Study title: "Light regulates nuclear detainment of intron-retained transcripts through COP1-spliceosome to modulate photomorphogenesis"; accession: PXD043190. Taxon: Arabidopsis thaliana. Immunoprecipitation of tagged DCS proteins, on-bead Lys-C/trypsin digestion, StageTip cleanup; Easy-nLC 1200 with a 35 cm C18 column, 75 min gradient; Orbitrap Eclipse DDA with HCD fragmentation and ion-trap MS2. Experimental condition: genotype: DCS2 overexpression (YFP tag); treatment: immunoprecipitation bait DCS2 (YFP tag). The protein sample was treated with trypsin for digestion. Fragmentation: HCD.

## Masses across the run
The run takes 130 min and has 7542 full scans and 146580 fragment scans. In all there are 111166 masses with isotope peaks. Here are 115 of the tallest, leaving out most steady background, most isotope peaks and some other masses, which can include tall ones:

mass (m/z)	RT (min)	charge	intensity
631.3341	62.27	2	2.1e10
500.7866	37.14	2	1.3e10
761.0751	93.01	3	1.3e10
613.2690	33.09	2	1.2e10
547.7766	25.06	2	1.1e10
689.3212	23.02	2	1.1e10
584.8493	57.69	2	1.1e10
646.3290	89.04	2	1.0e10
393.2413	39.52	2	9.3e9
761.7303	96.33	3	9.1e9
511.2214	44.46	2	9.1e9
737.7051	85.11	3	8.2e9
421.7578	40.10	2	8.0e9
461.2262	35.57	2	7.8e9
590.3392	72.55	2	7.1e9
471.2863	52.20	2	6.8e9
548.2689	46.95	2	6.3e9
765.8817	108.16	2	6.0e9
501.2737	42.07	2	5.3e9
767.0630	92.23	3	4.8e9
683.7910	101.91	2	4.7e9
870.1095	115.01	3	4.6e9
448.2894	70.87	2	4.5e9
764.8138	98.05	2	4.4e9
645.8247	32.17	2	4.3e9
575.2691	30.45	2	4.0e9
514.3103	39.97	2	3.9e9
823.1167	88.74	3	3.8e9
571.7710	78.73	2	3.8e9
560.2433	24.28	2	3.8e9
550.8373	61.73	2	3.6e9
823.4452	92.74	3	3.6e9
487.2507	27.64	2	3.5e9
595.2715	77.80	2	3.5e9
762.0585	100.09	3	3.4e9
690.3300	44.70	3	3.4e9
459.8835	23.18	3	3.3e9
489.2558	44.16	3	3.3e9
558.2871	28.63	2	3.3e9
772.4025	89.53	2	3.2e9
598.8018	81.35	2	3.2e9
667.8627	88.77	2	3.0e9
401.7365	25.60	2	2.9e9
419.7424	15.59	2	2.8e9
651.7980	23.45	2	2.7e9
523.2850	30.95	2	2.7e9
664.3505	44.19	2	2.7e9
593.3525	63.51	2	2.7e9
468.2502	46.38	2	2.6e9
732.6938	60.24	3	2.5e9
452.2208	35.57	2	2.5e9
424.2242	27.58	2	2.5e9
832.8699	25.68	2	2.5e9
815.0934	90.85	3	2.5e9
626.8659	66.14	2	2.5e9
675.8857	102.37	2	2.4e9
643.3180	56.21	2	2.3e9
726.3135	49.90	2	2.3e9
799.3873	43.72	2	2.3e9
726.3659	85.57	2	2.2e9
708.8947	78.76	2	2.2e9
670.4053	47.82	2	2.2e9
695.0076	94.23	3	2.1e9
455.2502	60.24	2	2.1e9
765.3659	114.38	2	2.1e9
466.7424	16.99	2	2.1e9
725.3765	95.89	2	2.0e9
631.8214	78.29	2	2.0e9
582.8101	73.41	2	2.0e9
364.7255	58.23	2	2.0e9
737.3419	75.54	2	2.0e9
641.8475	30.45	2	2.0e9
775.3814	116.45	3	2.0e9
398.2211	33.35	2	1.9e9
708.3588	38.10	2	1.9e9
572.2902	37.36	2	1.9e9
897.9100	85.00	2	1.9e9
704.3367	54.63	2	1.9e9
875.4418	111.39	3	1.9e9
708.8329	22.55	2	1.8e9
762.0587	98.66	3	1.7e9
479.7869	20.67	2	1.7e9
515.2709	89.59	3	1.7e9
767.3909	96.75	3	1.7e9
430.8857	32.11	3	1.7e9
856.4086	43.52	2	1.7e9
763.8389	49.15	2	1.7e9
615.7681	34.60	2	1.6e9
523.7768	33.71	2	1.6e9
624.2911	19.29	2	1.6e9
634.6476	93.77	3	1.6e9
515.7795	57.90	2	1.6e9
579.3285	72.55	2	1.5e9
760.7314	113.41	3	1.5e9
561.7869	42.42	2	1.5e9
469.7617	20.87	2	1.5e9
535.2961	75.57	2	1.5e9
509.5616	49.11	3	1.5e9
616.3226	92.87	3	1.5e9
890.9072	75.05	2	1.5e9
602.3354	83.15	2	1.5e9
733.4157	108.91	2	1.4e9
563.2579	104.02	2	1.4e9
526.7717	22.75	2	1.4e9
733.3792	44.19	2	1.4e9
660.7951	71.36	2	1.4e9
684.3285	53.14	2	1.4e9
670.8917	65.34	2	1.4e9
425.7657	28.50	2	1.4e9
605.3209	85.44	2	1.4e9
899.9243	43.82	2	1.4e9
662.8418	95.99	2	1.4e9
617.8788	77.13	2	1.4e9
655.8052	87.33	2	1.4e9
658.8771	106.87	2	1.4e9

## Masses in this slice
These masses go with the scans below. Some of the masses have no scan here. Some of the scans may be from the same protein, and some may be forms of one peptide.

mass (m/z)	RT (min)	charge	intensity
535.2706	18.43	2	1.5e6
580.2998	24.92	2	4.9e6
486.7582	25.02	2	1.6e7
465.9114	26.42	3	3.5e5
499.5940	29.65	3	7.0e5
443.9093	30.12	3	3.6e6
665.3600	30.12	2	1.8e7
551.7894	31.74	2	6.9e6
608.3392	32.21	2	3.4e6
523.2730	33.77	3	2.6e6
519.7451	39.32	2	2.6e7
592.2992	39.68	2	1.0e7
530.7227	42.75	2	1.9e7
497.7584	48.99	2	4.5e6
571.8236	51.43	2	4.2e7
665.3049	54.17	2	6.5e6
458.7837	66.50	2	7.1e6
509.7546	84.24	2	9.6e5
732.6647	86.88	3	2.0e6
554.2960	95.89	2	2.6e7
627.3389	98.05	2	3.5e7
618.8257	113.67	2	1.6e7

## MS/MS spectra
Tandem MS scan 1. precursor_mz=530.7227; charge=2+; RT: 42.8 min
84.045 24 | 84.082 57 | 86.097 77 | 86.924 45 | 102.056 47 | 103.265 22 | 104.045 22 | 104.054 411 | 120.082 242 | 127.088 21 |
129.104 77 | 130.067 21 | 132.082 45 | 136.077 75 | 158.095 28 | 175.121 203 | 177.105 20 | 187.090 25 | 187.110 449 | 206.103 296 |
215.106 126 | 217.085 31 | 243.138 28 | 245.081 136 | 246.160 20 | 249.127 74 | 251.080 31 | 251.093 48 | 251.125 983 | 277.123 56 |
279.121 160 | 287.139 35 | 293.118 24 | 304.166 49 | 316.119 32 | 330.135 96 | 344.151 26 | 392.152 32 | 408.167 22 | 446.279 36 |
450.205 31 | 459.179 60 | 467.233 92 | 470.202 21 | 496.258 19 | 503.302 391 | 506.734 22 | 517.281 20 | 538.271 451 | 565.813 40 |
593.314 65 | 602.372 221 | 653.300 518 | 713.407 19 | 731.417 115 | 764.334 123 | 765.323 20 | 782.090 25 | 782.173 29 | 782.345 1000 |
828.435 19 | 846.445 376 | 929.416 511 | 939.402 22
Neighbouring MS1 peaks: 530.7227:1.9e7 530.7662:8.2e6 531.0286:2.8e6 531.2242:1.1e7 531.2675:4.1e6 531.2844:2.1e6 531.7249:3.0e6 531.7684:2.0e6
Suggested sequence: MFEDAYER, 0.99
From: Small ribosomal subunit protein bS1c (RPS1, Q93VC7)
Interpreted peaks: y(1)+ at 175.121 | y(2)+ at 304.166 | y(3)+ at 467.233 | y(4)+ at 538.271 | y(5)+ at 653.300 | y(6)+ at 782.345 | y(7)+ at 929.416 | b(2)+ at 279.121 | b(3)+ at 408.167 | y(1)-NH3+ at 158.095 | y(2)-NH3+ at 287.139 | y(3)-NH3+ at 450.205 | y(6)-H2O+ at 764.334 | y(6)-NH3+ at 765.323 | a(2)+ at 251.125 | internal ED-CO at 217.085 | internal ED at 245.081 | internal FE-CO at 249.127 | internal FE at 277.123 | internal YE at 293.118 | internal EDA at 316.119 | internal FED at 392.152 | Imm-E-H2O at 84.045 | Imm-E at 102.056 | Imm-M at 104.054 | Imm-F at 120.082 | Imm-Y at 136.077

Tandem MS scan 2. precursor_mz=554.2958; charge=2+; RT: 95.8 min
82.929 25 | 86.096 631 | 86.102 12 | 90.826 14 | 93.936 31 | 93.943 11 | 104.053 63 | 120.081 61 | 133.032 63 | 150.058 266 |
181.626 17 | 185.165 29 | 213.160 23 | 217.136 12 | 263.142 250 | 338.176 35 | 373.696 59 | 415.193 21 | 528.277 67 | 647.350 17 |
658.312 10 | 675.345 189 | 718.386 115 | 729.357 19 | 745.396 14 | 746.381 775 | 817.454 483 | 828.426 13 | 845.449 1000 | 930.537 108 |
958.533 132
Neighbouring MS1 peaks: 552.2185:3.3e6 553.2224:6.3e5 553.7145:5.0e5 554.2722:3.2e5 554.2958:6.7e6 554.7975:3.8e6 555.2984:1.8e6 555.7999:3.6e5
Suggested sequence: REEIFAVIM, 0.99
From: Large ribosomal subunit protein bL21c (RPL21, P51412)
Interpreted peaks: y(1)+ at 150.058 | y(2)+ at 263.142 | b(3)+ at 415.193 | b(4)+ at 528.277 | b(5)+ at 675.345 | b(5)++ at 338.176 | b(6)+ at 746.381 | b(6)++ at 373.696 | b(7)+ at 845.449 | b(8)+ at 958.533 | b(5)-NH3+ at 658.312 | b(6)-NH3+ at 729.357 | b(7)-NH3+ at 828.426 | a(5)+ at 647.350 | a(6)+ at 718.386 | a(7)+ at 817.454 | a(8)+ at 930.537 | internal VI-CO at 185.165 | internal VI at 213.160 | Imm-L/I at 86.096 | Imm-M at 104.053 | Imm-F at 120.081

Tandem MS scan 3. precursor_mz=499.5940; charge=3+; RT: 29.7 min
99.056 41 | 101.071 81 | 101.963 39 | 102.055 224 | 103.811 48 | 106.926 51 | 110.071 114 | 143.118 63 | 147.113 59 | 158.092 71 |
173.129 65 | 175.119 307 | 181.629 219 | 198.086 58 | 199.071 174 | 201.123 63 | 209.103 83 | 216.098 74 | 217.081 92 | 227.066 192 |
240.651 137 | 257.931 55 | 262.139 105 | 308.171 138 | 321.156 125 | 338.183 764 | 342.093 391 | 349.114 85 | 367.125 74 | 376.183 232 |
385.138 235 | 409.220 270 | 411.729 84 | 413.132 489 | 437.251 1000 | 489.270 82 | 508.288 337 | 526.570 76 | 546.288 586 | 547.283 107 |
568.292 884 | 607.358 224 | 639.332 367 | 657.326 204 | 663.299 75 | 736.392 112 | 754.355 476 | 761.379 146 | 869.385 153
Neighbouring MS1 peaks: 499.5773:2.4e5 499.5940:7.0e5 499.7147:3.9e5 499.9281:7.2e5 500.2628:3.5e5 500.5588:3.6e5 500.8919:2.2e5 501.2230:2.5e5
Suggested sequence: TVHAVVESQGLNDK, 0.99
From: Large ribosomal subunit protein bL21c (RPL21, P51412)
Interpreted peaks: y(1)+ at 147.113 | y(2)+ at 262.139 | y(3)+ at 376.183 | y(4)+ at 489.270 | y(5)+ at 546.288 | y(7)+ at 761.379 | b(2)+ at 201.123 | b(3)+ at 338.183 | b(4)+ at 409.220 | b(5)+ at 508.288 | b(6)+ at 607.358 | b(7)+ at 736.392 | y(6)-NH3+ at 657.326 | a(2)+ at 173.129 | internal VHA at 308.171 | Imm-Q at 101.071 | Imm-E at 102.055 | Imm-H at 110.071

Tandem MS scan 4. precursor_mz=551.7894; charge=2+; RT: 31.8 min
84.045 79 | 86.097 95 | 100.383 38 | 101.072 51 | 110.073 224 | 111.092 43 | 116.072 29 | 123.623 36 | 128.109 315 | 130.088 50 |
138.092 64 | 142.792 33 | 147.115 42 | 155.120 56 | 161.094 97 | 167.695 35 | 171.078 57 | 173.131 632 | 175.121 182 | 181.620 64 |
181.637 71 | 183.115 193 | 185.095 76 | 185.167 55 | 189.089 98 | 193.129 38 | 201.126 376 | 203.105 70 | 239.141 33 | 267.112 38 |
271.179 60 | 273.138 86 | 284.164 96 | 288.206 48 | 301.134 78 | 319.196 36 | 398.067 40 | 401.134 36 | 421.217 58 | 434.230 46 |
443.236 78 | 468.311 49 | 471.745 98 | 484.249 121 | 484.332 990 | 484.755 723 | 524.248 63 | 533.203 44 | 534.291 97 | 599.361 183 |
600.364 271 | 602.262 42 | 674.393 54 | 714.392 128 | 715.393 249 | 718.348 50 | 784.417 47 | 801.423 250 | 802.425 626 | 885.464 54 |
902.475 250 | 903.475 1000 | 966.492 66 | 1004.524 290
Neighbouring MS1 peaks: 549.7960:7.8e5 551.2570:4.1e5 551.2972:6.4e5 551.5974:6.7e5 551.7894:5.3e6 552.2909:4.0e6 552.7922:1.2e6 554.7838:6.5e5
Suggested sequence: VTTSDDPVIR, 0.99
From: Eukaryotic translation initiation factor 3 subunit D (TIF3D1, P56820)
Interpreted peaks: y(1)+ at 175.121 | y(2)+ at 288.206 | y(4)+ at 484.332 | y(5)+ at 599.361 | y(6)+ at 714.392 | y(7)+ at 801.423 | y(8)+ at 902.475 | b(2)+ at 201.126 | y(2)-NH3+ at 271.179 | b(2)-H2O+ at 183.115 | b(3)-H2O+ at 284.164 | a(2)+ at 173.131 | Imm-L/I at 86.097

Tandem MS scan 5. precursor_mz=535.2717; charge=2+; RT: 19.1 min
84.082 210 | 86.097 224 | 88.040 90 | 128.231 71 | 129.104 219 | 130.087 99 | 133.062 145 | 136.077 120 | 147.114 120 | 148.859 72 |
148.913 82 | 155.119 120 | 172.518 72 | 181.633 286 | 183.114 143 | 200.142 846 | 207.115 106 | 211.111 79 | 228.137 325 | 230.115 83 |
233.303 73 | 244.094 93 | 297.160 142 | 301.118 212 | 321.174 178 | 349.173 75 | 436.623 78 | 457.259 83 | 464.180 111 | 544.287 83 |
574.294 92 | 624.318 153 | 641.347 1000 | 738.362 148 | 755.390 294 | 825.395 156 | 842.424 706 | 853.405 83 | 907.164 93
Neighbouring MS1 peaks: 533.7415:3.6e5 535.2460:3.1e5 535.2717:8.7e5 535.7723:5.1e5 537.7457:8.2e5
Suggested sequence: NLSNPSARPN, 0.99
From: Eukaryotic translation initiation factor 3 subunit D (TIF3D1, P56820)
Interpreted peaks: y(1)+ at 133.062 | y(2)+ at 230.115 | y(4)+ at 457.259 | y(5)+ at 544.287 | y(6)+ at 641.347 | y(6)++ at 321.174 | y(7)+ at 755.390 | y(8)+ at 842.424 | b(2)+ at 228.137 | y(6)-NH3+ at 624.318 | y(7)-NH3+ at 738.362 | y(8)-NH3+ at 825.395 | b(2)-NH3+ at 211.111 | b(3)-H2O+ at 297.160 | a(2)+ at 200.142 | Imm-L/I at 86.097

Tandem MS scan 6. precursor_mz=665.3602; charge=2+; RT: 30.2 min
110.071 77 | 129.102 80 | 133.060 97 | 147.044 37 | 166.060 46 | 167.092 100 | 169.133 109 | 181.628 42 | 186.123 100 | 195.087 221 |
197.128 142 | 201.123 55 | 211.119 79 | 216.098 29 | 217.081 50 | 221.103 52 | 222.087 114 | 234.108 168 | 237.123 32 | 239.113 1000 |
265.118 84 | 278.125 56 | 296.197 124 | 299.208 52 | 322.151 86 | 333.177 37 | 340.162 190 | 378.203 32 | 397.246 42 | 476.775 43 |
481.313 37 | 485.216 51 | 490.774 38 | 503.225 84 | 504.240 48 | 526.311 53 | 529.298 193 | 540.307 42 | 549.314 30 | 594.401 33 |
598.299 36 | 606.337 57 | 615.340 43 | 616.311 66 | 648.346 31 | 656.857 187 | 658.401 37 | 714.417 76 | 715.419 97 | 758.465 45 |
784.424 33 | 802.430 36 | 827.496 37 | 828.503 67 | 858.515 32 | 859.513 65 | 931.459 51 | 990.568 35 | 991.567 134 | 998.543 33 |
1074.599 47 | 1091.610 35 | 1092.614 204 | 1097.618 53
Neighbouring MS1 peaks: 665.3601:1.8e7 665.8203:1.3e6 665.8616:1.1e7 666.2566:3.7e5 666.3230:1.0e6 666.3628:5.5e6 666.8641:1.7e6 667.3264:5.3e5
Suggested sequence: THTYIGKPVVTN, 0.99
From: Large ribosomal subunit protein bL21c (RPL21, P51412)
Interpreted peaks: y(1)+ at 133.060 | y(2)+ at 234.108 | y(3)+ at 333.177 | y(5)+ at 529.298 | y(7)+ at 714.417 | y(8)+ at 827.496 | y(9)+ at 990.568 | y(10)+ at 1091.610 | b(2)+ at 239.113 | b(3)+ at 340.162 | b(4)+ at 503.225 | b(5)+ at 616.311 | y(2)-H2O+ at 216.098 | y(2)-NH3+ at 217.081 | b(2)-H2O+ at 221.103 | b(3)-H2O+ at 322.151 | b(4)-H2O+ at 485.216 | b(5)-H2O+ at 598.299 | a(2)+ at 211.119 | precursor-NH3++ at 656.857 | internal PV-CO at 169.133 | internal GK at 186.123 | internal PV at 197.128 | internal VT at 201.123 | internal TY-CO at 237.123 | internal TY at 265.118 | internal PVV at 296.197 | internal IGK at 299.208 | internal TYI at 378.203 | internal PVVT at 397.246 | Imm-H at 110.071

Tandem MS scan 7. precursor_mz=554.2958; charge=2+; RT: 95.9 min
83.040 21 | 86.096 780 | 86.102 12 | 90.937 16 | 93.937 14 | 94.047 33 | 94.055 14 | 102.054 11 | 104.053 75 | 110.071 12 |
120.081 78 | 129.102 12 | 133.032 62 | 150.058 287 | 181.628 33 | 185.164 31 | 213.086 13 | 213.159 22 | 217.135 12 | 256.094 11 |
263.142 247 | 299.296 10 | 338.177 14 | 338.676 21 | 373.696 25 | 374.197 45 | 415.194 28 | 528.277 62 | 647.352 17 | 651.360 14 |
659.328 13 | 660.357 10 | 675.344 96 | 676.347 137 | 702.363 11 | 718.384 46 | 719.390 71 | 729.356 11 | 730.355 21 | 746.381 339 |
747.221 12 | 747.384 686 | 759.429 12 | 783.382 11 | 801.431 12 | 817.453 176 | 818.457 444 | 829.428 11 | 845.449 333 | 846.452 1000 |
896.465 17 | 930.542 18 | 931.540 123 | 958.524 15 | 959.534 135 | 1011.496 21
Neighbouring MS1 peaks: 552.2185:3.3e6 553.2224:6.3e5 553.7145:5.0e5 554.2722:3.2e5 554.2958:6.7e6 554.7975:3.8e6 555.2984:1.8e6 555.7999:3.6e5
The same precursor as scan 2 and at about the same time. Recurring here: scan 2's b(5)+, b(5)++, b(6)+, b(6)++, b(7)+, b(8)+, y(1)+ and y(2)+.
Suggested sequence: REEIFAVIM, 0.99
From: Large ribosomal subunit protein bL21c (RPL21, P51412)
Interpreted peaks: y(1)+ at 150.058 | y(2)+ at 263.142 | b(3)+ at 415.194 | b(4)+ at 528.277 | b(5)+ at 675.344 | b(5)++ at 338.177 | b(6)+ at 746.381 | b(6)++ at 373.696 | b(7)+ at 845.449 | b(8)+ at 958.524 | b(6)-NH3+ at 729.356 | a(5)+ at 647.352 | a(6)+ at 718.384 | a(7)+ at 817.453 | a(8)+ at 930.542 | internal VI-CO at 185.164 | internal VI at 213.159 | Imm-L/I at 86.096 | Imm-E at 102.054 | Imm-M at 104.053 | Imm-F at 120.081

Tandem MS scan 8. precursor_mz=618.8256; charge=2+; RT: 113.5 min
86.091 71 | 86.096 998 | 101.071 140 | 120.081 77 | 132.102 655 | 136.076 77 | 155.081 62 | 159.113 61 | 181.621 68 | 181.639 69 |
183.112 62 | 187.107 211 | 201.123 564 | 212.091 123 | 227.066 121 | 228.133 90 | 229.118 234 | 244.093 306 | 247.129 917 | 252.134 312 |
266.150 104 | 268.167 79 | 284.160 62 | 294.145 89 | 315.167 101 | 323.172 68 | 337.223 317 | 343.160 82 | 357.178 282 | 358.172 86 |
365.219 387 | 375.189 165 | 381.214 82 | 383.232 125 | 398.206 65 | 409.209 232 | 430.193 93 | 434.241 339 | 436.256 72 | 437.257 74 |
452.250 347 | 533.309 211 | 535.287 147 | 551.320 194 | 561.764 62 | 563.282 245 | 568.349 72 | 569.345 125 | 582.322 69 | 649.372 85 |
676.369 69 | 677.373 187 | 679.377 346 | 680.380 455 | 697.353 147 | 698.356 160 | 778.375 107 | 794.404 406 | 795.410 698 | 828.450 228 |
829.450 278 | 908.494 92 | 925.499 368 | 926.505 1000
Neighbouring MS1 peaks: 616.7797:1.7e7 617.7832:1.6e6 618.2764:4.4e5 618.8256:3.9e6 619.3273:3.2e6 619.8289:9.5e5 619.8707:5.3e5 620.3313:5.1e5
Suggested sequence: (pyro)-QSLPPGLSVQDL, 0.99
From: Large ribosomal subunit protein eL38z/eL38y (RPL38A, O22860)
Interpreted peaks: y(1)+ at 132.102 | y(2)+ at 247.129 | y(3)+ at 375.189 | y(8)+ at 828.450 | y(9)+ at 925.499 | b(4)+ at 409.209 | b(6)+ at 563.282 | b(7)+ at 676.369 | y(2)-H2O+ at 229.118 | y(3)-H2O+ at 357.178 | b(3)-H2O+ at 294.145 | a(3)+ at 284.160 | a(4)+ at 381.214 | a(6)+ at 535.287 | internal PPG at 252.134 | internal PGL at 268.167 | internal SVQ at 315.167 | internal VQD at 343.160 | internal LPPG at 365.219 | internal SVQD at 430.193 | internal PPGLS at 452.250 | internal PPGLSV at 551.320 | internal PGLSVQ at 582.322 | Imm-L/I at 86.096 | Imm-Q at 101.071

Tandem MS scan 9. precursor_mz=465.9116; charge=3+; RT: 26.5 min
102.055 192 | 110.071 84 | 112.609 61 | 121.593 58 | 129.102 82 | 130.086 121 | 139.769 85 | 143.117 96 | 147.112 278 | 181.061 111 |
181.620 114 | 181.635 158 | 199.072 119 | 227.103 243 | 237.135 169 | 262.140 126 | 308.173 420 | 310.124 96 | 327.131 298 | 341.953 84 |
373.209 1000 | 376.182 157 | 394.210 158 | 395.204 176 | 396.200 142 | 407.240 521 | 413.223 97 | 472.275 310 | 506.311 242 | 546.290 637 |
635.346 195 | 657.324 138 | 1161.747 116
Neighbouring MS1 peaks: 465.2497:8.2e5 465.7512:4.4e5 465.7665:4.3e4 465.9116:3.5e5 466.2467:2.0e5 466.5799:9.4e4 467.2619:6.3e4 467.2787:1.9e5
Against scan 3, this peptide measures about 101.05 Da lighter. Shared peaks include that scan's y(1)+, y(2)+, y(3)+ and y(5)+. Moved by the same mass: that scan's b(3)+ to 237.135 (b(2)+ here), b(4)+ to 308.173 (b(3)+ here), b(5)+ to 407.240 (b(4)+ here), b(6)+ to 506.311 (b(5)+ here), b(7)+ to 635.346 (b(6)+ here).
Suggested sequence: VHAVVESQGLNDK, 0.99
From: Large ribosomal subunit protein bL21c (RPL21, P51412)
Interpreted peaks: y(1)+ at 147.112 | y(2)+ at 262.140 | y(3)+ at 376.182 | y(5)+ at 546.290 | b(2)+ at 237.135 | b(3)+ at 308.173 | b(4)+ at 407.240 | b(5)+ at 506.311 | b(6)+ at 635.346 | y(1)-H2O+ at 129.102 | y(1)-NH3+ at 130.086 | y(6)-NH3+ at 657.324 | Imm-E at 102.055 | Imm-H at 110.071

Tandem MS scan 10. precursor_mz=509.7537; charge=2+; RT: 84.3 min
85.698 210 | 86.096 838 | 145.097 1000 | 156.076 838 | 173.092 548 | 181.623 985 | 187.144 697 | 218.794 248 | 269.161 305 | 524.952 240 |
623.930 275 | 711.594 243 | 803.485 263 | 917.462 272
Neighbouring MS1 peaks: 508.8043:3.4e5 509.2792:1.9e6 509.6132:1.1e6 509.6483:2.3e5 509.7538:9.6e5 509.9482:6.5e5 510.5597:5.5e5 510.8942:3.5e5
Suggested sequence: TAADMLFLH, 0.99
From: E3 ubiquitin-protein ligase HOS1 (HOS1, Q84JU6)
Interpreted peaks: y(1)+ at 156.076 | y(2)+ at 269.161 | y(8)+ at 917.462 | b(2)+ at 173.092 | a(2)+ at 145.097 | Imm-L/I at 86.096

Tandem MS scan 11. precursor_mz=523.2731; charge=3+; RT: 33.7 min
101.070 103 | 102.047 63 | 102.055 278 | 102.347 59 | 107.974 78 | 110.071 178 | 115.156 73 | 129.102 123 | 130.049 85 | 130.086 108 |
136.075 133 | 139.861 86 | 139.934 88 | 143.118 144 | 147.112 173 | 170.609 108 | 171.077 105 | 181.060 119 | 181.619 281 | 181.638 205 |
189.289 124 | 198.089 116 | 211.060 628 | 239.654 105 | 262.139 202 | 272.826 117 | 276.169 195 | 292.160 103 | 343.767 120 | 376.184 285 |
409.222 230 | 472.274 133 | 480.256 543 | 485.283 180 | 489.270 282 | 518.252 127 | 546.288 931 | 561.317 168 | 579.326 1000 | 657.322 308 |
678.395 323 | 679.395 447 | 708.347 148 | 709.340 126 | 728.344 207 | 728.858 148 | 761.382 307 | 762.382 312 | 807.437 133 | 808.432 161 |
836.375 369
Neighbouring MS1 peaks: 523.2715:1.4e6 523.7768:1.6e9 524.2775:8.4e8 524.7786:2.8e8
Relative to scan 3, this peptide measures about 71.04 Da heavier. Recurring here: scan 3's y(1)+, y(2)+, y(3)+, y(4)+, y(5)+ and y(7)+. Shifted by that mass: scan 3's b(3)+ to 409.222 (b(4)+ here), b(4)+ to 480.256 (b(5)+ here), b(5)+ to 579.326 (b(6)+ here), b(6)+ to 678.395 (b(7)+ here), b(7)+ to 807.437 (b(8)+ here).
Suggested sequence: ATVHAVVESQGLNDK, 0.99
From: Large ribosomal subunit protein bL21c (RPL21, P51412)
Interpreted peaks: y(1)+ at 147.112 | y(2)+ at 262.139 | y(3)+ at 376.184 | y(4)+ at 489.270 | y(5)+ at 546.288 | y(7)+ at 761.382 | b(4)+ at 409.222 | b(5)+ at 480.256 | b(6)+ at 579.326 | b(7)+ at 678.395 | b(8)+ at 807.437 | y(1)-H2O+ at 129.102 | y(1)-NH3+ at 130.086 | y(6)-NH3+ at 657.322 | b(6)-H2O+ at 561.317 | Imm-Q at 101.070 | Imm-E at 102.055 | Imm-H at 110.071

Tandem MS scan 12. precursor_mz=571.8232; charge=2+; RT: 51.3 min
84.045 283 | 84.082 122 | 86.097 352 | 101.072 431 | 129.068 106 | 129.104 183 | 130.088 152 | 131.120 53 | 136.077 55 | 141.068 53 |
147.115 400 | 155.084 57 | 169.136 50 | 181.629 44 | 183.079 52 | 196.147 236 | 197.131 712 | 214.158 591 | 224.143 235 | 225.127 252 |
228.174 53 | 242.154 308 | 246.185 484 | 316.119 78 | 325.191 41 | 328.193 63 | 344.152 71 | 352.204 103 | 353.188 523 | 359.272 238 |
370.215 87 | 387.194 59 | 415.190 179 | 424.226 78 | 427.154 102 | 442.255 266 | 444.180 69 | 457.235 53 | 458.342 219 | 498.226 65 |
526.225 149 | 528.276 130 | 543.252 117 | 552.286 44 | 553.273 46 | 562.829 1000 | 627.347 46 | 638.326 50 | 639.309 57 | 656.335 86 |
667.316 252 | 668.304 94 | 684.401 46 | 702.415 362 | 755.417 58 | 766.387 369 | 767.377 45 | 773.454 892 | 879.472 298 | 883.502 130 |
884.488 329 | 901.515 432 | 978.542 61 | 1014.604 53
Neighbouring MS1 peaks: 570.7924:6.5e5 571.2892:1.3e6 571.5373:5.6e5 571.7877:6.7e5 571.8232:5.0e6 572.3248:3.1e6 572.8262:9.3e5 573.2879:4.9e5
Suggested sequence: QLQAEDVIVK, 0.99
From: Small ribosomal subunit protein bS1c (RPS1, Q93VC7)
Interpreted peaks: y(1)+ at 147.115 | y(2)+ at 246.185 | y(3)+ at 359.272 | y(4)+ at 458.342 | y(6)+ at 702.415 | y(7)+ at 773.454 | y(8)+ at 901.515 | y(9)+ at 1014.604 | b(2)+ at 242.154 | b(3)+ at 370.215 | y(1)-H2O+ at 129.104 | y(1)-NH3+ at 130.088 | y(2)-H2O+ at 228.174 | y(6)-H2O+ at 684.401 | y(8)-H2O+ at 883.502 | y(8)-NH3+ at 884.488 | y(8)-H2O++ at 442.255 | b(2)-H2O+ at 224.143 | b(2)-NH3+ at 225.127 | b(3)-H2O+ at 352.204 | b(3)-NH3+ at 353.188 | b(4)-NH3+ at 424.226 | b(5)-H2O+ at 552.286 | b(5)-NH3+ at 553.273 | b(6)-H2O+ at 667.316 | b(6)-NH3+ at 668.304 | b(7)-H2O+ at 766.387 | b(7)-NH3+ at 767.377 | b(8)-H2O+ at 879.472 | b(9)-H2O+ at 978.542 | a(1)+ at 101.072 | a(2)+ at 214.158 | precursor-H2O++ at 562.829 | internal AED at 316.119 | internal DVI at 328.193 | internal EDV at 344.152 | internal AEDV at 415.190 | internal QAED at 444.180 | internal EDVI at 457.235 | Imm-E-H2O at 84.045 | Imm-K-NH3 at 84.082 | Imm-L/I at 86.097

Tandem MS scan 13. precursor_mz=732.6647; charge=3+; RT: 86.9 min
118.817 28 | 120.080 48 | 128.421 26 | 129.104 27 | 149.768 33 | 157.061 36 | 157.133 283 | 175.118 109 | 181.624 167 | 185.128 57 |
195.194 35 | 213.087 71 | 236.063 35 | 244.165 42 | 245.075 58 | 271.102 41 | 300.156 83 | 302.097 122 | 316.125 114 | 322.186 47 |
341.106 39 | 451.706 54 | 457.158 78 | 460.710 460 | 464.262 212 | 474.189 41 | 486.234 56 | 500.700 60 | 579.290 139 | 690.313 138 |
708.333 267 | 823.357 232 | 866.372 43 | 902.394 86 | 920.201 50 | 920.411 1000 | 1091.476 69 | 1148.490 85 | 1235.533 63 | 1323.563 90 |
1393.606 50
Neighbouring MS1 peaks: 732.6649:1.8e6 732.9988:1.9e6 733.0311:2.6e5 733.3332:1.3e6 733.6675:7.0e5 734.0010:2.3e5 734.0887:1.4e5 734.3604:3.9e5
Suggested sequence: AIDEGFGLASSGGNPDEDAAFR, 0.99
From: Eukaryotic translation initiation factor 3 subunit D (TIF3D1, P56820)
Interpreted peaks: y(1)+ at 175.118 | y(2)+ at 322.186 | y(4)+ at 464.262 | y(5)+ at 579.290 | y(6)+ at 708.333 | y(7)+ at 823.357 | y(8)+ at 920.411 | y(8)++ at 460.710 | y(10)+ at 1091.476 | y(11)+ at 1148.490 | y(12)+ at 1235.533 | y(14)+ at 1393.606 | b(2)+ at 185.128 | b(3)+ at 300.156 | b(7)+ at 690.313 | y(8)-H2O+ at 902.394 | y(8)-H2O++ at 451.706 | a(2)+ at 157.133 | internal PD at 213.087 | internal DE at 245.075 | internal DEG at 302.097 | internal SGGN at 316.125 | internal PDED at 457.158 | Imm-F at 120.080

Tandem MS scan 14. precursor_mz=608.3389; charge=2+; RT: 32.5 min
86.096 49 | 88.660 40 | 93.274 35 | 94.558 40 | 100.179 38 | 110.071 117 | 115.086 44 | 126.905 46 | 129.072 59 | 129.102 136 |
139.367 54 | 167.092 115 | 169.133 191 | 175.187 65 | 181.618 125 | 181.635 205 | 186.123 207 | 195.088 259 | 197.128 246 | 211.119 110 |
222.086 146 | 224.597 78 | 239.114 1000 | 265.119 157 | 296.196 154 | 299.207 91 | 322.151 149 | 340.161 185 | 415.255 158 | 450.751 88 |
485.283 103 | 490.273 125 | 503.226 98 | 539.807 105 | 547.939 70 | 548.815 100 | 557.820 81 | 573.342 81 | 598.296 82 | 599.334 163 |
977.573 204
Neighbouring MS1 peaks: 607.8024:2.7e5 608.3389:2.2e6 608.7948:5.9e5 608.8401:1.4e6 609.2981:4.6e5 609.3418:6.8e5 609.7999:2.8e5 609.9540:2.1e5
Relative to scan 6, the neutral mass is about 114.04 Da lighter. Shared peaks include scan 6's b(2)+, b(3)+ and b(4)+. Shifted by that mass: scan 6's y(5)+ to 415.255 (y(4)+ here), y(10)+ to 977.573 (y(9)+ here).
Suggested sequence: THTYIGKPVVT, 0.99
From: Large ribosomal subunit protein bL21c (RPL21, P51412)
Interpreted peaks: y(4)+ at 415.255 | y(9)+ at 977.573 | y(10)++ at 557.820 | b(2)+ at 239.114 | b(3)+ at 340.161 | b(4)+ at 503.226 | b(10)++ at 548.815 | b(3)-H2O+ at 322.151 | b(5)-H2O+ at 598.296 | b(9)-H2O++ at 490.273 | b(10)-H2O++ at 539.807 | a(2)+ at 211.119 | precursor-H2O++ at 599.334 | internal PV-CO at 169.133 | internal GK at 186.123 | internal PV at 197.128 | internal TY at 265.119 | internal PVV at 296.196 | internal IGK at 299.207 | Imm-L/I at 86.096 | Imm-H at 110.071

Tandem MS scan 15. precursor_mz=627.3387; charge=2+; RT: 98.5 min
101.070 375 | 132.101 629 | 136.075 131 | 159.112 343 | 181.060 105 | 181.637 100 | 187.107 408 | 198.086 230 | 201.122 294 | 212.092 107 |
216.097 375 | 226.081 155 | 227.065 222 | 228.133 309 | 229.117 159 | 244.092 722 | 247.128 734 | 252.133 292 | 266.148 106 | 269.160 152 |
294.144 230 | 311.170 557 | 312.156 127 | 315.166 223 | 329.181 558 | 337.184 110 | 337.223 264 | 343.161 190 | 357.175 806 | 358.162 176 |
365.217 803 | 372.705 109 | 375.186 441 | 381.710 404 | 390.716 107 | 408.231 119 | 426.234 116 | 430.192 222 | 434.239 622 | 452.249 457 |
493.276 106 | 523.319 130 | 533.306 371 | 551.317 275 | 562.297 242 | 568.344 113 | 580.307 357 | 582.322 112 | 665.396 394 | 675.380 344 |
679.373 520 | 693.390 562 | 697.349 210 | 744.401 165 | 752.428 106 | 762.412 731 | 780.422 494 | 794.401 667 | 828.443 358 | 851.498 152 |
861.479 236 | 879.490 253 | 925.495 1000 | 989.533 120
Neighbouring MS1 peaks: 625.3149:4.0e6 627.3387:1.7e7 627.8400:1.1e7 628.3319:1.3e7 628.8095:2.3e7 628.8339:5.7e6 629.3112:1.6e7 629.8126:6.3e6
Relative to scan 8, the neutral mass is about 17.03 Da heavier. The peaks in common include scan 8's y(1)+, y(2)+, y(3)+, y(8)+ and y(9)+. Moved by the same mass: scan 8's b(4)+ to 426.234, b(6)+ to 580.307, b(7)+ to 693.390.
Suggested sequence: QSLPPGLSVQDL, 0.99
From: Large ribosomal subunit protein eL38z/eL38y (RPL38A, O22860)
Interpreted peaks: y(1)+ at 132.101 | y(2)+ at 247.128 | y(3)+ at 375.186 | y(8)+ at 828.443 | y(9)+ at 925.495 | b(2)+ at 216.097 | b(3)+ at 329.181 | b(4)+ at 426.234 | b(6)+ at 580.307 | b(7)+ at 693.390 | b(8)+ at 780.422 | b(9)+ at 879.490 | y(2)-H2O+ at 229.117 | y(3)-H2O+ at 357.175 | y(3)-NH3+ at 358.162 | b(2)-H2O+ at 198.086 | b(3)-H2O+ at 311.170 | b(3)-NH3+ at 312.156 | b(6)-H2O+ at 562.297 | b(7)-H2O+ at 675.380 | b(8)-H2O+ at 762.412 | b(9)-H2O+ at 861.479 | b(10)-H2O+ at 989.533 | a(1)+ at 101.070 | a(7)+ at 665.396 | a(8)+ at 752.428 | a(9)+ at 851.498 | internal SV-CO at 159.112 | internal SV at 187.107 | internal SL at 201.122 | internal VQ at 228.133 | internal QD at 244.092 | internal PPG at 252.133 | internal SVQ at 315.166 | internal VQD at 343.161 | internal LPPG at 365.217 | internal SVQD at 430.192 | internal PPGLS at 452.249 | internal PPGLSV at 551.317 | internal PGLSVQ at 582.322

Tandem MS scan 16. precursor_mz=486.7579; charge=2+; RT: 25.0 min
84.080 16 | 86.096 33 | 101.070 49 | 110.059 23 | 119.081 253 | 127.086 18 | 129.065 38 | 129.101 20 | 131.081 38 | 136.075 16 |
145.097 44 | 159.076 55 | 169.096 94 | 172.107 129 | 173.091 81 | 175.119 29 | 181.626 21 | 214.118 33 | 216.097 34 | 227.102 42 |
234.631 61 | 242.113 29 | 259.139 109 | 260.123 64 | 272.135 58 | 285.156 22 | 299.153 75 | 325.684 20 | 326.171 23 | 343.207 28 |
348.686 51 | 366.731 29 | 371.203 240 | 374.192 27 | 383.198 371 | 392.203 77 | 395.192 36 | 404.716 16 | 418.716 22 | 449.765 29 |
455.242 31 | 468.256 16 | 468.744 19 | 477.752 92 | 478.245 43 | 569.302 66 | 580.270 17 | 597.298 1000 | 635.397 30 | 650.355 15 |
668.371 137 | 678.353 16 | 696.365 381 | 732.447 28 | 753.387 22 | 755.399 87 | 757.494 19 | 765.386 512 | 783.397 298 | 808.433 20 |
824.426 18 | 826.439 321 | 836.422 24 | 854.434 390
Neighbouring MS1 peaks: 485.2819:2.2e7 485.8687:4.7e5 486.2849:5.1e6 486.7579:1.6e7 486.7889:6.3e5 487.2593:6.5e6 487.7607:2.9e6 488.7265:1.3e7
Suggested sequence: no peptide assigned

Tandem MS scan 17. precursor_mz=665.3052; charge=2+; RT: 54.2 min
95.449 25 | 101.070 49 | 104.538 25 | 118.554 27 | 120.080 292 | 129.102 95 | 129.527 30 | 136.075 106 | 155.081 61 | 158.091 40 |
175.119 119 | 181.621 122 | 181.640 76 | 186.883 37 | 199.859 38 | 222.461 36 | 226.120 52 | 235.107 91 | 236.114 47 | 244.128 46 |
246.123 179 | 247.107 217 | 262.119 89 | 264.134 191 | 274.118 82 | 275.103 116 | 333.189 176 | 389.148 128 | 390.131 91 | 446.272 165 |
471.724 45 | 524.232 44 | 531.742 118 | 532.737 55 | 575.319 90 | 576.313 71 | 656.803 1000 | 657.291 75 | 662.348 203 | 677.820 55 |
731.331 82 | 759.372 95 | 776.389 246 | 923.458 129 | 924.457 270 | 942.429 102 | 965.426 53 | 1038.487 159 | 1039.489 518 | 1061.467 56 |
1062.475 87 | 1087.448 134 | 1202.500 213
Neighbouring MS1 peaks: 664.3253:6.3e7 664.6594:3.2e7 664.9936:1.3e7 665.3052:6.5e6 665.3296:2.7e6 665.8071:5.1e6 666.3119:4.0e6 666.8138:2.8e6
Suggested sequence: QYDFNSEIGTR, 0.99
From: Small ribosomal subunit protein bS1c (RPS1, Q93VC7)
Interpreted peaks: y(1)+ at 175.119 | y(3)+ at 333.189 | y(4)+ at 446.272 | y(5)+ at 575.319 | y(6)+ at 662.348 | y(7)+ at 776.389 | y(8)+ at 923.458 | y(9)+ at 1038.487 | y(1)-NH3+ at 158.091 | b(2)-H2O+ at 274.118 | b(2)-NH3+ at 275.103 | b(3)-H2O+ at 389.148 | b(3)-NH3+ at 390.131 | a(1)+ at 101.070 | a(2)+ at 264.134 | internal FN at 262.119 | Imm-F at 120.080 | Imm-Y at 136.075

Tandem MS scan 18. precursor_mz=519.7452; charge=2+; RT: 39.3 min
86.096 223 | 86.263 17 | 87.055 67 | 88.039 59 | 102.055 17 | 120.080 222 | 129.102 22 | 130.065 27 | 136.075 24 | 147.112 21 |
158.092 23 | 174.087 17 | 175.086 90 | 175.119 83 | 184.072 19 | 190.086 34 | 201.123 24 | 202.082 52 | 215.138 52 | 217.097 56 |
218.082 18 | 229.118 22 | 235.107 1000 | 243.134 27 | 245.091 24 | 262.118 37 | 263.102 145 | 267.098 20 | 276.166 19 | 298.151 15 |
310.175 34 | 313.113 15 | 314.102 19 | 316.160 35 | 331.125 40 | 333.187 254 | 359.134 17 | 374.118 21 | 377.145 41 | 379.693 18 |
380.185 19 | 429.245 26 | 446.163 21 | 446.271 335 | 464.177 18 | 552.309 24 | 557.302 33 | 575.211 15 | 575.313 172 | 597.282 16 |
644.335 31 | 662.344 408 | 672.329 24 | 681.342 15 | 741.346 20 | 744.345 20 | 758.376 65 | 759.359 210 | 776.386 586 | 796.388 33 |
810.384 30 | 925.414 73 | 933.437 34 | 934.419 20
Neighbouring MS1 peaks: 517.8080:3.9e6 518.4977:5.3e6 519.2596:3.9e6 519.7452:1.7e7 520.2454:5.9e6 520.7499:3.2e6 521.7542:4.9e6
Against scan 17, the neutral mass is about 291.12 Da lighter. The peaks in common include scan 17's y(1)+, y(3)+, y(4)+, y(5)+, y(6)+ and y(7)+.
Suggested sequence: DFNSEIGTR, 0.99
From: Small ribosomal subunit protein bS1c (RPS1, Q93VC7)
Interpreted peaks: y(1)+ at 175.119 | y(2)+ at 276.166 | y(3)+ at 333.187 | y(4)+ at 446.271 | y(5)+ at 575.313 | y(6)+ at 662.344 | y(7)+ at 776.386 | b(2)+ at 263.102 | b(3)+ at 377.145 | b(4)+ at 464.177 | y(1)-NH3+ at 158.092 | y(3)-NH3+ at 316.160 | y(4)-NH3+ at 429.245 | y(5)-H2O+ at 557.302 | y(6)-H2O+ at 644.335 | y(7)-H2O+ at 758.376 | y(7)-NH3+ at 759.359 | y(7)-H2O++ at 379.693 | y(7)-NH3++ at 380.185 | b(2)-H2O+ at 245.091 | b(3)-H2O+ at 359.134 | b(4)-H2O+ at 446.163 | b(5)-H2O+ at 575.211 | a(1)+ at 88.039 | a(2)+ at 235.107 | internal NS-CO at 174.087 | internal NS-H2O at 184.072 | internal NS at 202.082 | internal EI-CO at 215.138 | internal EI at 243.134 | internal FN at 262.118 | internal NSE-H2O at 313.113 | internal NSE at 331.125 | Imm-L/I at 86.096 | Imm-N at 87.055 | Imm-E at 102.055 | Imm-F at 120.080

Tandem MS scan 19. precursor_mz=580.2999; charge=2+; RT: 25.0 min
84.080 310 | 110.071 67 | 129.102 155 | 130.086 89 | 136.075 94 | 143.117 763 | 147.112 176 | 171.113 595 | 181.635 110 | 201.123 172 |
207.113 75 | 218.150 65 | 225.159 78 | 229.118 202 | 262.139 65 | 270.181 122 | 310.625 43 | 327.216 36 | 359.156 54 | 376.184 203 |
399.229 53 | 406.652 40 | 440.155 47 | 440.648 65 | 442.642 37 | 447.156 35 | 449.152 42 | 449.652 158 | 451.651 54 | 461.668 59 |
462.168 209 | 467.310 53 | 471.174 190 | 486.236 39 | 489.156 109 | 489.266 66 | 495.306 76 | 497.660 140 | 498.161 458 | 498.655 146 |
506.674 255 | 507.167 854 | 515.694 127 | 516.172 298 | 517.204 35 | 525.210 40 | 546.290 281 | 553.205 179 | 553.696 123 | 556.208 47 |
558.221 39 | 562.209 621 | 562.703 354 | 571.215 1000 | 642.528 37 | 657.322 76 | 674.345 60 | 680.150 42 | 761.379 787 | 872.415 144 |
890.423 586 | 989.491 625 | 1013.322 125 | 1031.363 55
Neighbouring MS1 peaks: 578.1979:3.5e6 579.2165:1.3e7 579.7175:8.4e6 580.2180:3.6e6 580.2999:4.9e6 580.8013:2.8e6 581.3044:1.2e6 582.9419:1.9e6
Relative to scan 9, this peptide measures about 236.13 Da lighter. Recurring here: that scan's y(1)+, y(2)+, y(3)+ and y(5)+. Shifted by that mass: that scan's b(4)+ to 171.113 (b(2)+ here), b(5)+ to 270.181 (b(3)+ here), b(6)+ to 399.229 (b(4)+ here).
Suggested sequence: AVVESQGLNDK, 0.99
From: Large ribosomal subunit protein bL21c (RPL21, P51412)
Interpreted peaks: y(1)+ at 147.112 | y(2)+ at 262.139 | y(3)+ at 376.184 | y(4)+ at 489.266 | y(5)+ at 546.290 | y(6)+ at 674.345 | y(7)+ at 761.379 | y(8)+ at 890.423 | y(9)+ at 989.491 | b(2)+ at 171.113 | b(3)+ at 270.181 | b(4)+ at 399.229 | y(1)-H2O+ at 129.102 | y(1)-NH3+ at 130.086 | y(3)-NH3+ at 359.156 | y(6)-NH3+ at 657.322 | y(8)-H2O+ at 872.415 | y(9)-H2O++ at 486.236 | a(2)+ at 143.117 | Imm-K-NH3 at 84.080

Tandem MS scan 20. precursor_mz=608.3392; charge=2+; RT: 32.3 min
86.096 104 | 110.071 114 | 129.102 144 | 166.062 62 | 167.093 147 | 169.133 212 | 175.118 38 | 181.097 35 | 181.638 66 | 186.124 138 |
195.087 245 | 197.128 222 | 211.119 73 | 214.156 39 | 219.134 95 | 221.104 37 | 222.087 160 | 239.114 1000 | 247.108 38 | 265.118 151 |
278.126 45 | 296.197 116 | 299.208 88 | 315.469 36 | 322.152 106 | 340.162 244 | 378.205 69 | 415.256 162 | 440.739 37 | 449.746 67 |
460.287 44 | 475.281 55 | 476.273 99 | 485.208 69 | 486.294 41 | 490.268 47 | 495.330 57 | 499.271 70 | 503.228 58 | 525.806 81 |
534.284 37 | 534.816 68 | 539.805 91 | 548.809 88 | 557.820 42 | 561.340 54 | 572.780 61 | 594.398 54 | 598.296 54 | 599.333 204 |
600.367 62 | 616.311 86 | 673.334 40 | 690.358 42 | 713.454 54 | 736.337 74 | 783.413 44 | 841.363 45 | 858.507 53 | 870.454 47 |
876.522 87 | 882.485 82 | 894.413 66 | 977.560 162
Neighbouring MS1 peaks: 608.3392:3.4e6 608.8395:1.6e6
Same precursor as scan 14 and at about the same time. The peaks in common include that scan's b(2)+, b(3)+, b(4)+, b(10)++, y(4)+, y(9)+ and y(10)++.
Suggested sequence: THTYIGKPVVT, 0.99
From: Large ribosomal subunit protein bL21c (RPL21, P51412)
Interpreted peaks: y(2)+ at 219.134 | y(4)+ at 415.256 | y(6)+ at 600.367 | y(7)+ at 713.454 | y(8)+ at 876.522 | y(9)+ at 977.560 | y(10)++ at 557.820 | b(2)+ at 239.114 | b(3)+ at 340.162 | b(4)+ at 503.228 | b(5)+ at 616.311 | b(6)+ at 673.334 | b(8)++ at 449.746 | b(9)++ at 499.271 | b(10)++ at 548.809 | y(8)-H2O+ at 858.507 | b(2)-H2O+ at 221.104 | b(3)-H2O+ at 322.152 | b(4)-H2O+ at 485.208 | b(5)-H2O+ at 598.296 | b(7)-H2O+ at 783.413 | b(8)-H2O++ at 440.739 | b(9)-H2O++ at 490.268 | b(10)-H2O++ at 539.805 | a(2)+ at 211.119 | precursor-H2O++ at 599.333 | internal PV-CO at 169.133 | internal GK at 186.124 | internal PV at 197.128 | internal TY-H2O at 247.108 | internal TY at 265.118 | internal PVV at 296.197 | internal IGK at 299.208 | internal TYI at 378.205 | Imm-L/I at 86.096 | Imm-H at 110.071

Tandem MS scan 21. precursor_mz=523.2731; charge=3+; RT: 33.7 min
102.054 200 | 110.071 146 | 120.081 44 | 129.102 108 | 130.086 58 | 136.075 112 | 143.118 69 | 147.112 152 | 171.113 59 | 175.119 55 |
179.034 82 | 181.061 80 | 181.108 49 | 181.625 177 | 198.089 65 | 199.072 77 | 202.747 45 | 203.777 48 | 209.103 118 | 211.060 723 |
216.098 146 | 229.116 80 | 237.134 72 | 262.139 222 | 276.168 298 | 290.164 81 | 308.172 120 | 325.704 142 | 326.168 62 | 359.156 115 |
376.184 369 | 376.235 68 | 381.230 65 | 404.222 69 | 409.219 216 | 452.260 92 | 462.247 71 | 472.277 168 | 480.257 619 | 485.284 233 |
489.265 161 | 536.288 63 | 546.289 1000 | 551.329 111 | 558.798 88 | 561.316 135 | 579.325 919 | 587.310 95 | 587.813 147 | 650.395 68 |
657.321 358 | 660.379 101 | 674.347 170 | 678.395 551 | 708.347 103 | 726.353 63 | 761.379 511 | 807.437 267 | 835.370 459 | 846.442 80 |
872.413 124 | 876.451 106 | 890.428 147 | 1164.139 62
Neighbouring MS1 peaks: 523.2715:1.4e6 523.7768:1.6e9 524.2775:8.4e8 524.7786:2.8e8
The same precursor as scan 11 and at about the same time. The peaks in common include scan 11's b(7)+, b(8)+, y(1)+, y(2)+, y(3)+, y(4)+, y(5)+ and y(7)+.
Suggested sequence: ATVHAVVESQGLNDK, 0.99
From: Large ribosomal subunit protein bL21c (RPL21, P51412)
Interpreted peaks: y(1)+ at 147.112 | y(2)+ at 262.139 | y(3)+ at 376.184 | y(4)+ at 489.265 | y(5)+ at 546.289 | y(6)+ at 674.347 | y(7)+ at 761.379 | y(8)+ at 890.428 | b(4)+ at 409.219 | b(5)+ at 480.257 | b(6)+ at 579.325 | b(6)++ at 290.164 | b(7)+ at 678.395 | b(8)+ at 807.437 | b(8)++ at 404.222 | y(1)-H2O+ at 129.102 | y(1)-NH3+ at 130.086 | y(3)-NH3+ at 359.156 | y(6)-NH3+ at 657.321 | y(8)-H2O+ at 872.413 | b(5)-H2O+ at 462.247 | b(6)-H2O+ at 561.316 | b(7)-H2O+ at 660.379 | b(9)-H2O+ at 876.451 | b(12)-H2O++ at 587.813 | a(5)+ at 452.260 | a(6)+ at 551.329 | a(7)+ at 650.395 | internal AV-CO at 143.118 | internal AV at 171.113 | internal HA-CO at 181.108 | internal SQ-H2O at 198.089 | internal HA at 209.103 | internal SQ at 216.098 | internal VH at 237.134 | internal VHA at 308.172 | Imm-E at 102.054 | Imm-H at 110.071

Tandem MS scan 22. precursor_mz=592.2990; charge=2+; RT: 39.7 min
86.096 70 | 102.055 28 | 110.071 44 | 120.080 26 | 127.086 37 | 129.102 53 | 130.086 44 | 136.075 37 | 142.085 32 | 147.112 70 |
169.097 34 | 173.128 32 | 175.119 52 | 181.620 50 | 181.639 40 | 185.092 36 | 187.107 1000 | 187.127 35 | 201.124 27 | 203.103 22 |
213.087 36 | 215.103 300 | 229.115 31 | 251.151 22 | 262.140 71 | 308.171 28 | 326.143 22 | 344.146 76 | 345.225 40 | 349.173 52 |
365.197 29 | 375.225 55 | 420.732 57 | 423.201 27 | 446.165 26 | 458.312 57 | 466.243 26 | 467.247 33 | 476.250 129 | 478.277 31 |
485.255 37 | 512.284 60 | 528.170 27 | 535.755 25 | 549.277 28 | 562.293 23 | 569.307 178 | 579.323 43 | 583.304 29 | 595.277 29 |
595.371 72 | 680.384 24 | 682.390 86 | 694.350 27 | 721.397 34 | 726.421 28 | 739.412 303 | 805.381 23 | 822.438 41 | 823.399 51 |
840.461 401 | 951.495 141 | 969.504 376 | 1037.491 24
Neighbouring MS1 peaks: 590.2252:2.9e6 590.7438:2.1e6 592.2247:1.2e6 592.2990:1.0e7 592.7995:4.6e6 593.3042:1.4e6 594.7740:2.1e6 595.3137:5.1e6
Suggested sequence: LDDNMHLVAR, 0.99
From: Eukaryotic translation initiation factor 3 subunit D (TIF3D1, P56820)
Interpreted peaks: y(1)+ at 175.119 | y(3)+ at 345.225 | y(4)+ at 458.312 | y(5)+ at 595.371 | y(6)+ at 726.421 | y(7)+ at 840.461 | y(7)++ at 420.732 | y(9)++ at 535.755 | b(2)+ at 229.115 | b(3)+ at 344.146 | a(2)+ at 201.124 | precursor-H2O++ at 583.304 | Imm-L/I at 86.096 | Imm-H at 110.071

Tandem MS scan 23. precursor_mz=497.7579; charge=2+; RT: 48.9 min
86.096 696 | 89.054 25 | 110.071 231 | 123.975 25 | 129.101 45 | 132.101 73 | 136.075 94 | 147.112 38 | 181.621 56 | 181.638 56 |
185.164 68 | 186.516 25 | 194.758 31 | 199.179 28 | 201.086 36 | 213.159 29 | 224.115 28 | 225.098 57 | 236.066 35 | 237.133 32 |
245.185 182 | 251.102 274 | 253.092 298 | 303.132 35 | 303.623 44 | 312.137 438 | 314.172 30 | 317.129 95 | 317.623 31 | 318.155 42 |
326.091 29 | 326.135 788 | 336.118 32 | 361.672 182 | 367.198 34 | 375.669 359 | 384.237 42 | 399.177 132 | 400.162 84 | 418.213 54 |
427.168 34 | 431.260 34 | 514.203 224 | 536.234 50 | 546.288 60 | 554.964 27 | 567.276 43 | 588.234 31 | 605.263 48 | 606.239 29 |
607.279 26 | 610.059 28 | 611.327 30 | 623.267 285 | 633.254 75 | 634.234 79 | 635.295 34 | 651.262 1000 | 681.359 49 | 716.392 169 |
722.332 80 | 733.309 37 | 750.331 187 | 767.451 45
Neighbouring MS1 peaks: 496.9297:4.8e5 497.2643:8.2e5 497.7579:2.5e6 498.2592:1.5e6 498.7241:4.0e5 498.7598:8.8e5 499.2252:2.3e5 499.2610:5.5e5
Suggested sequence: DHFNHVIL, 0.98
From: Eukaryotic translation initiation factor 3 subunit D (TIF3D1, P56820)
Interpreted peaks: y(1)+ at 132.101 | y(2)+ at 245.185 | b(2)+ at 253.092 | b(3)+ at 400.162 | b(4)+ at 514.203 | b(5)+ at 651.262 | b(5)++ at 326.135 | b(6)+ at 750.331 | b(6)++ at 375.669 | b(5)-H2O+ at 633.254 | b(5)-NH3+ at 634.234 | b(5)-H2O++ at 317.129 | b(5)-NH3++ at 317.623 | b(6)-NH3+ at 733.309 | a(2)+ at 225.098 | a(5)+ at 623.267 | a(6)+ at 722.332 | internal VI-CO at 185.164 | internal VI at 213.159 | internal HV at 237.133 | internal HFN at 399.177 | internal HFNH at 536.234 | Imm-L/I at 86.096 | Imm-H at 110.071

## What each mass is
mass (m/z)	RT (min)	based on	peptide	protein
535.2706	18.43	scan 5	NLSNPSARPN	TIF3D1
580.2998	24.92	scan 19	AVVESQGLNDK	RPL21
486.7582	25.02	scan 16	unassigned	-
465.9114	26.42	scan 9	VHAVVESQGLNDK	RPL21
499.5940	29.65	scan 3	TVHAVVESQGLNDK	RPL21
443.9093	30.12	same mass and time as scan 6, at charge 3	THTYIGKPVVTN	RPL21
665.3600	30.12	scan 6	THTYIGKPVVTN	RPL21
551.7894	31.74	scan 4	VTTSDDPVIR	TIF3D1
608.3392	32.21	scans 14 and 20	THTYIGKPVVT	RPL21
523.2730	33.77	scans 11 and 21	ATVHAVVESQGLNDK	RPL21
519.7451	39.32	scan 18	DFNSEIGTR	RPS1
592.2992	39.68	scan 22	LDDNMHLVAR	TIF3D1
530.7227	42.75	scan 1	MFEDAYER	RPS1
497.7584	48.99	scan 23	DHFNHVIL	TIF3D1
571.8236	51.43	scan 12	QLQAEDVIVK	RPS1
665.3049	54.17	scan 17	QYDFNSEIGTR	RPS1
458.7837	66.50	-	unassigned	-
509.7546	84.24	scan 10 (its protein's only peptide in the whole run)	TAADMLFLH	HOS1 (rests on one peptide)
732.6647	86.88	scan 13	AIDEGFGLASSGGNPDEDAAFR	TIF3D1
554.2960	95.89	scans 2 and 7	REEIFAVIM	RPL21
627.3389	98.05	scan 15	QSLPPGLSVQDL	RPL38A
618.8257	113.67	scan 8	(pyro)-QSLPPGLSVQDL	RPL38A

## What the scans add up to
- Scans 1, 12, 17 and 18: 4 peptides of Small ribosomal subunit protein bS1c (RPS1, Q93VC7). These scans cover residues 62-69, 91-101 and 182-191 of its 416 residues.
- Scans 2, 3, 6, 7, 9, 11, 14, 19, 20 and 21: 7 peptides of Large ribosomal subunit protein bL21c (RPL21, P51412). These scans cover residues 97-105 and 145-171 of its 220 residues.
- Scans 4, 5, 13, 22 and 23: 5 peptides of Eukaryotic translation initiation factor 3 subunit D (TIF3D1, P56820). These scans cover residues 64-73, 90-111, 250-259, 386-395 and 478-485 of its 591 residues.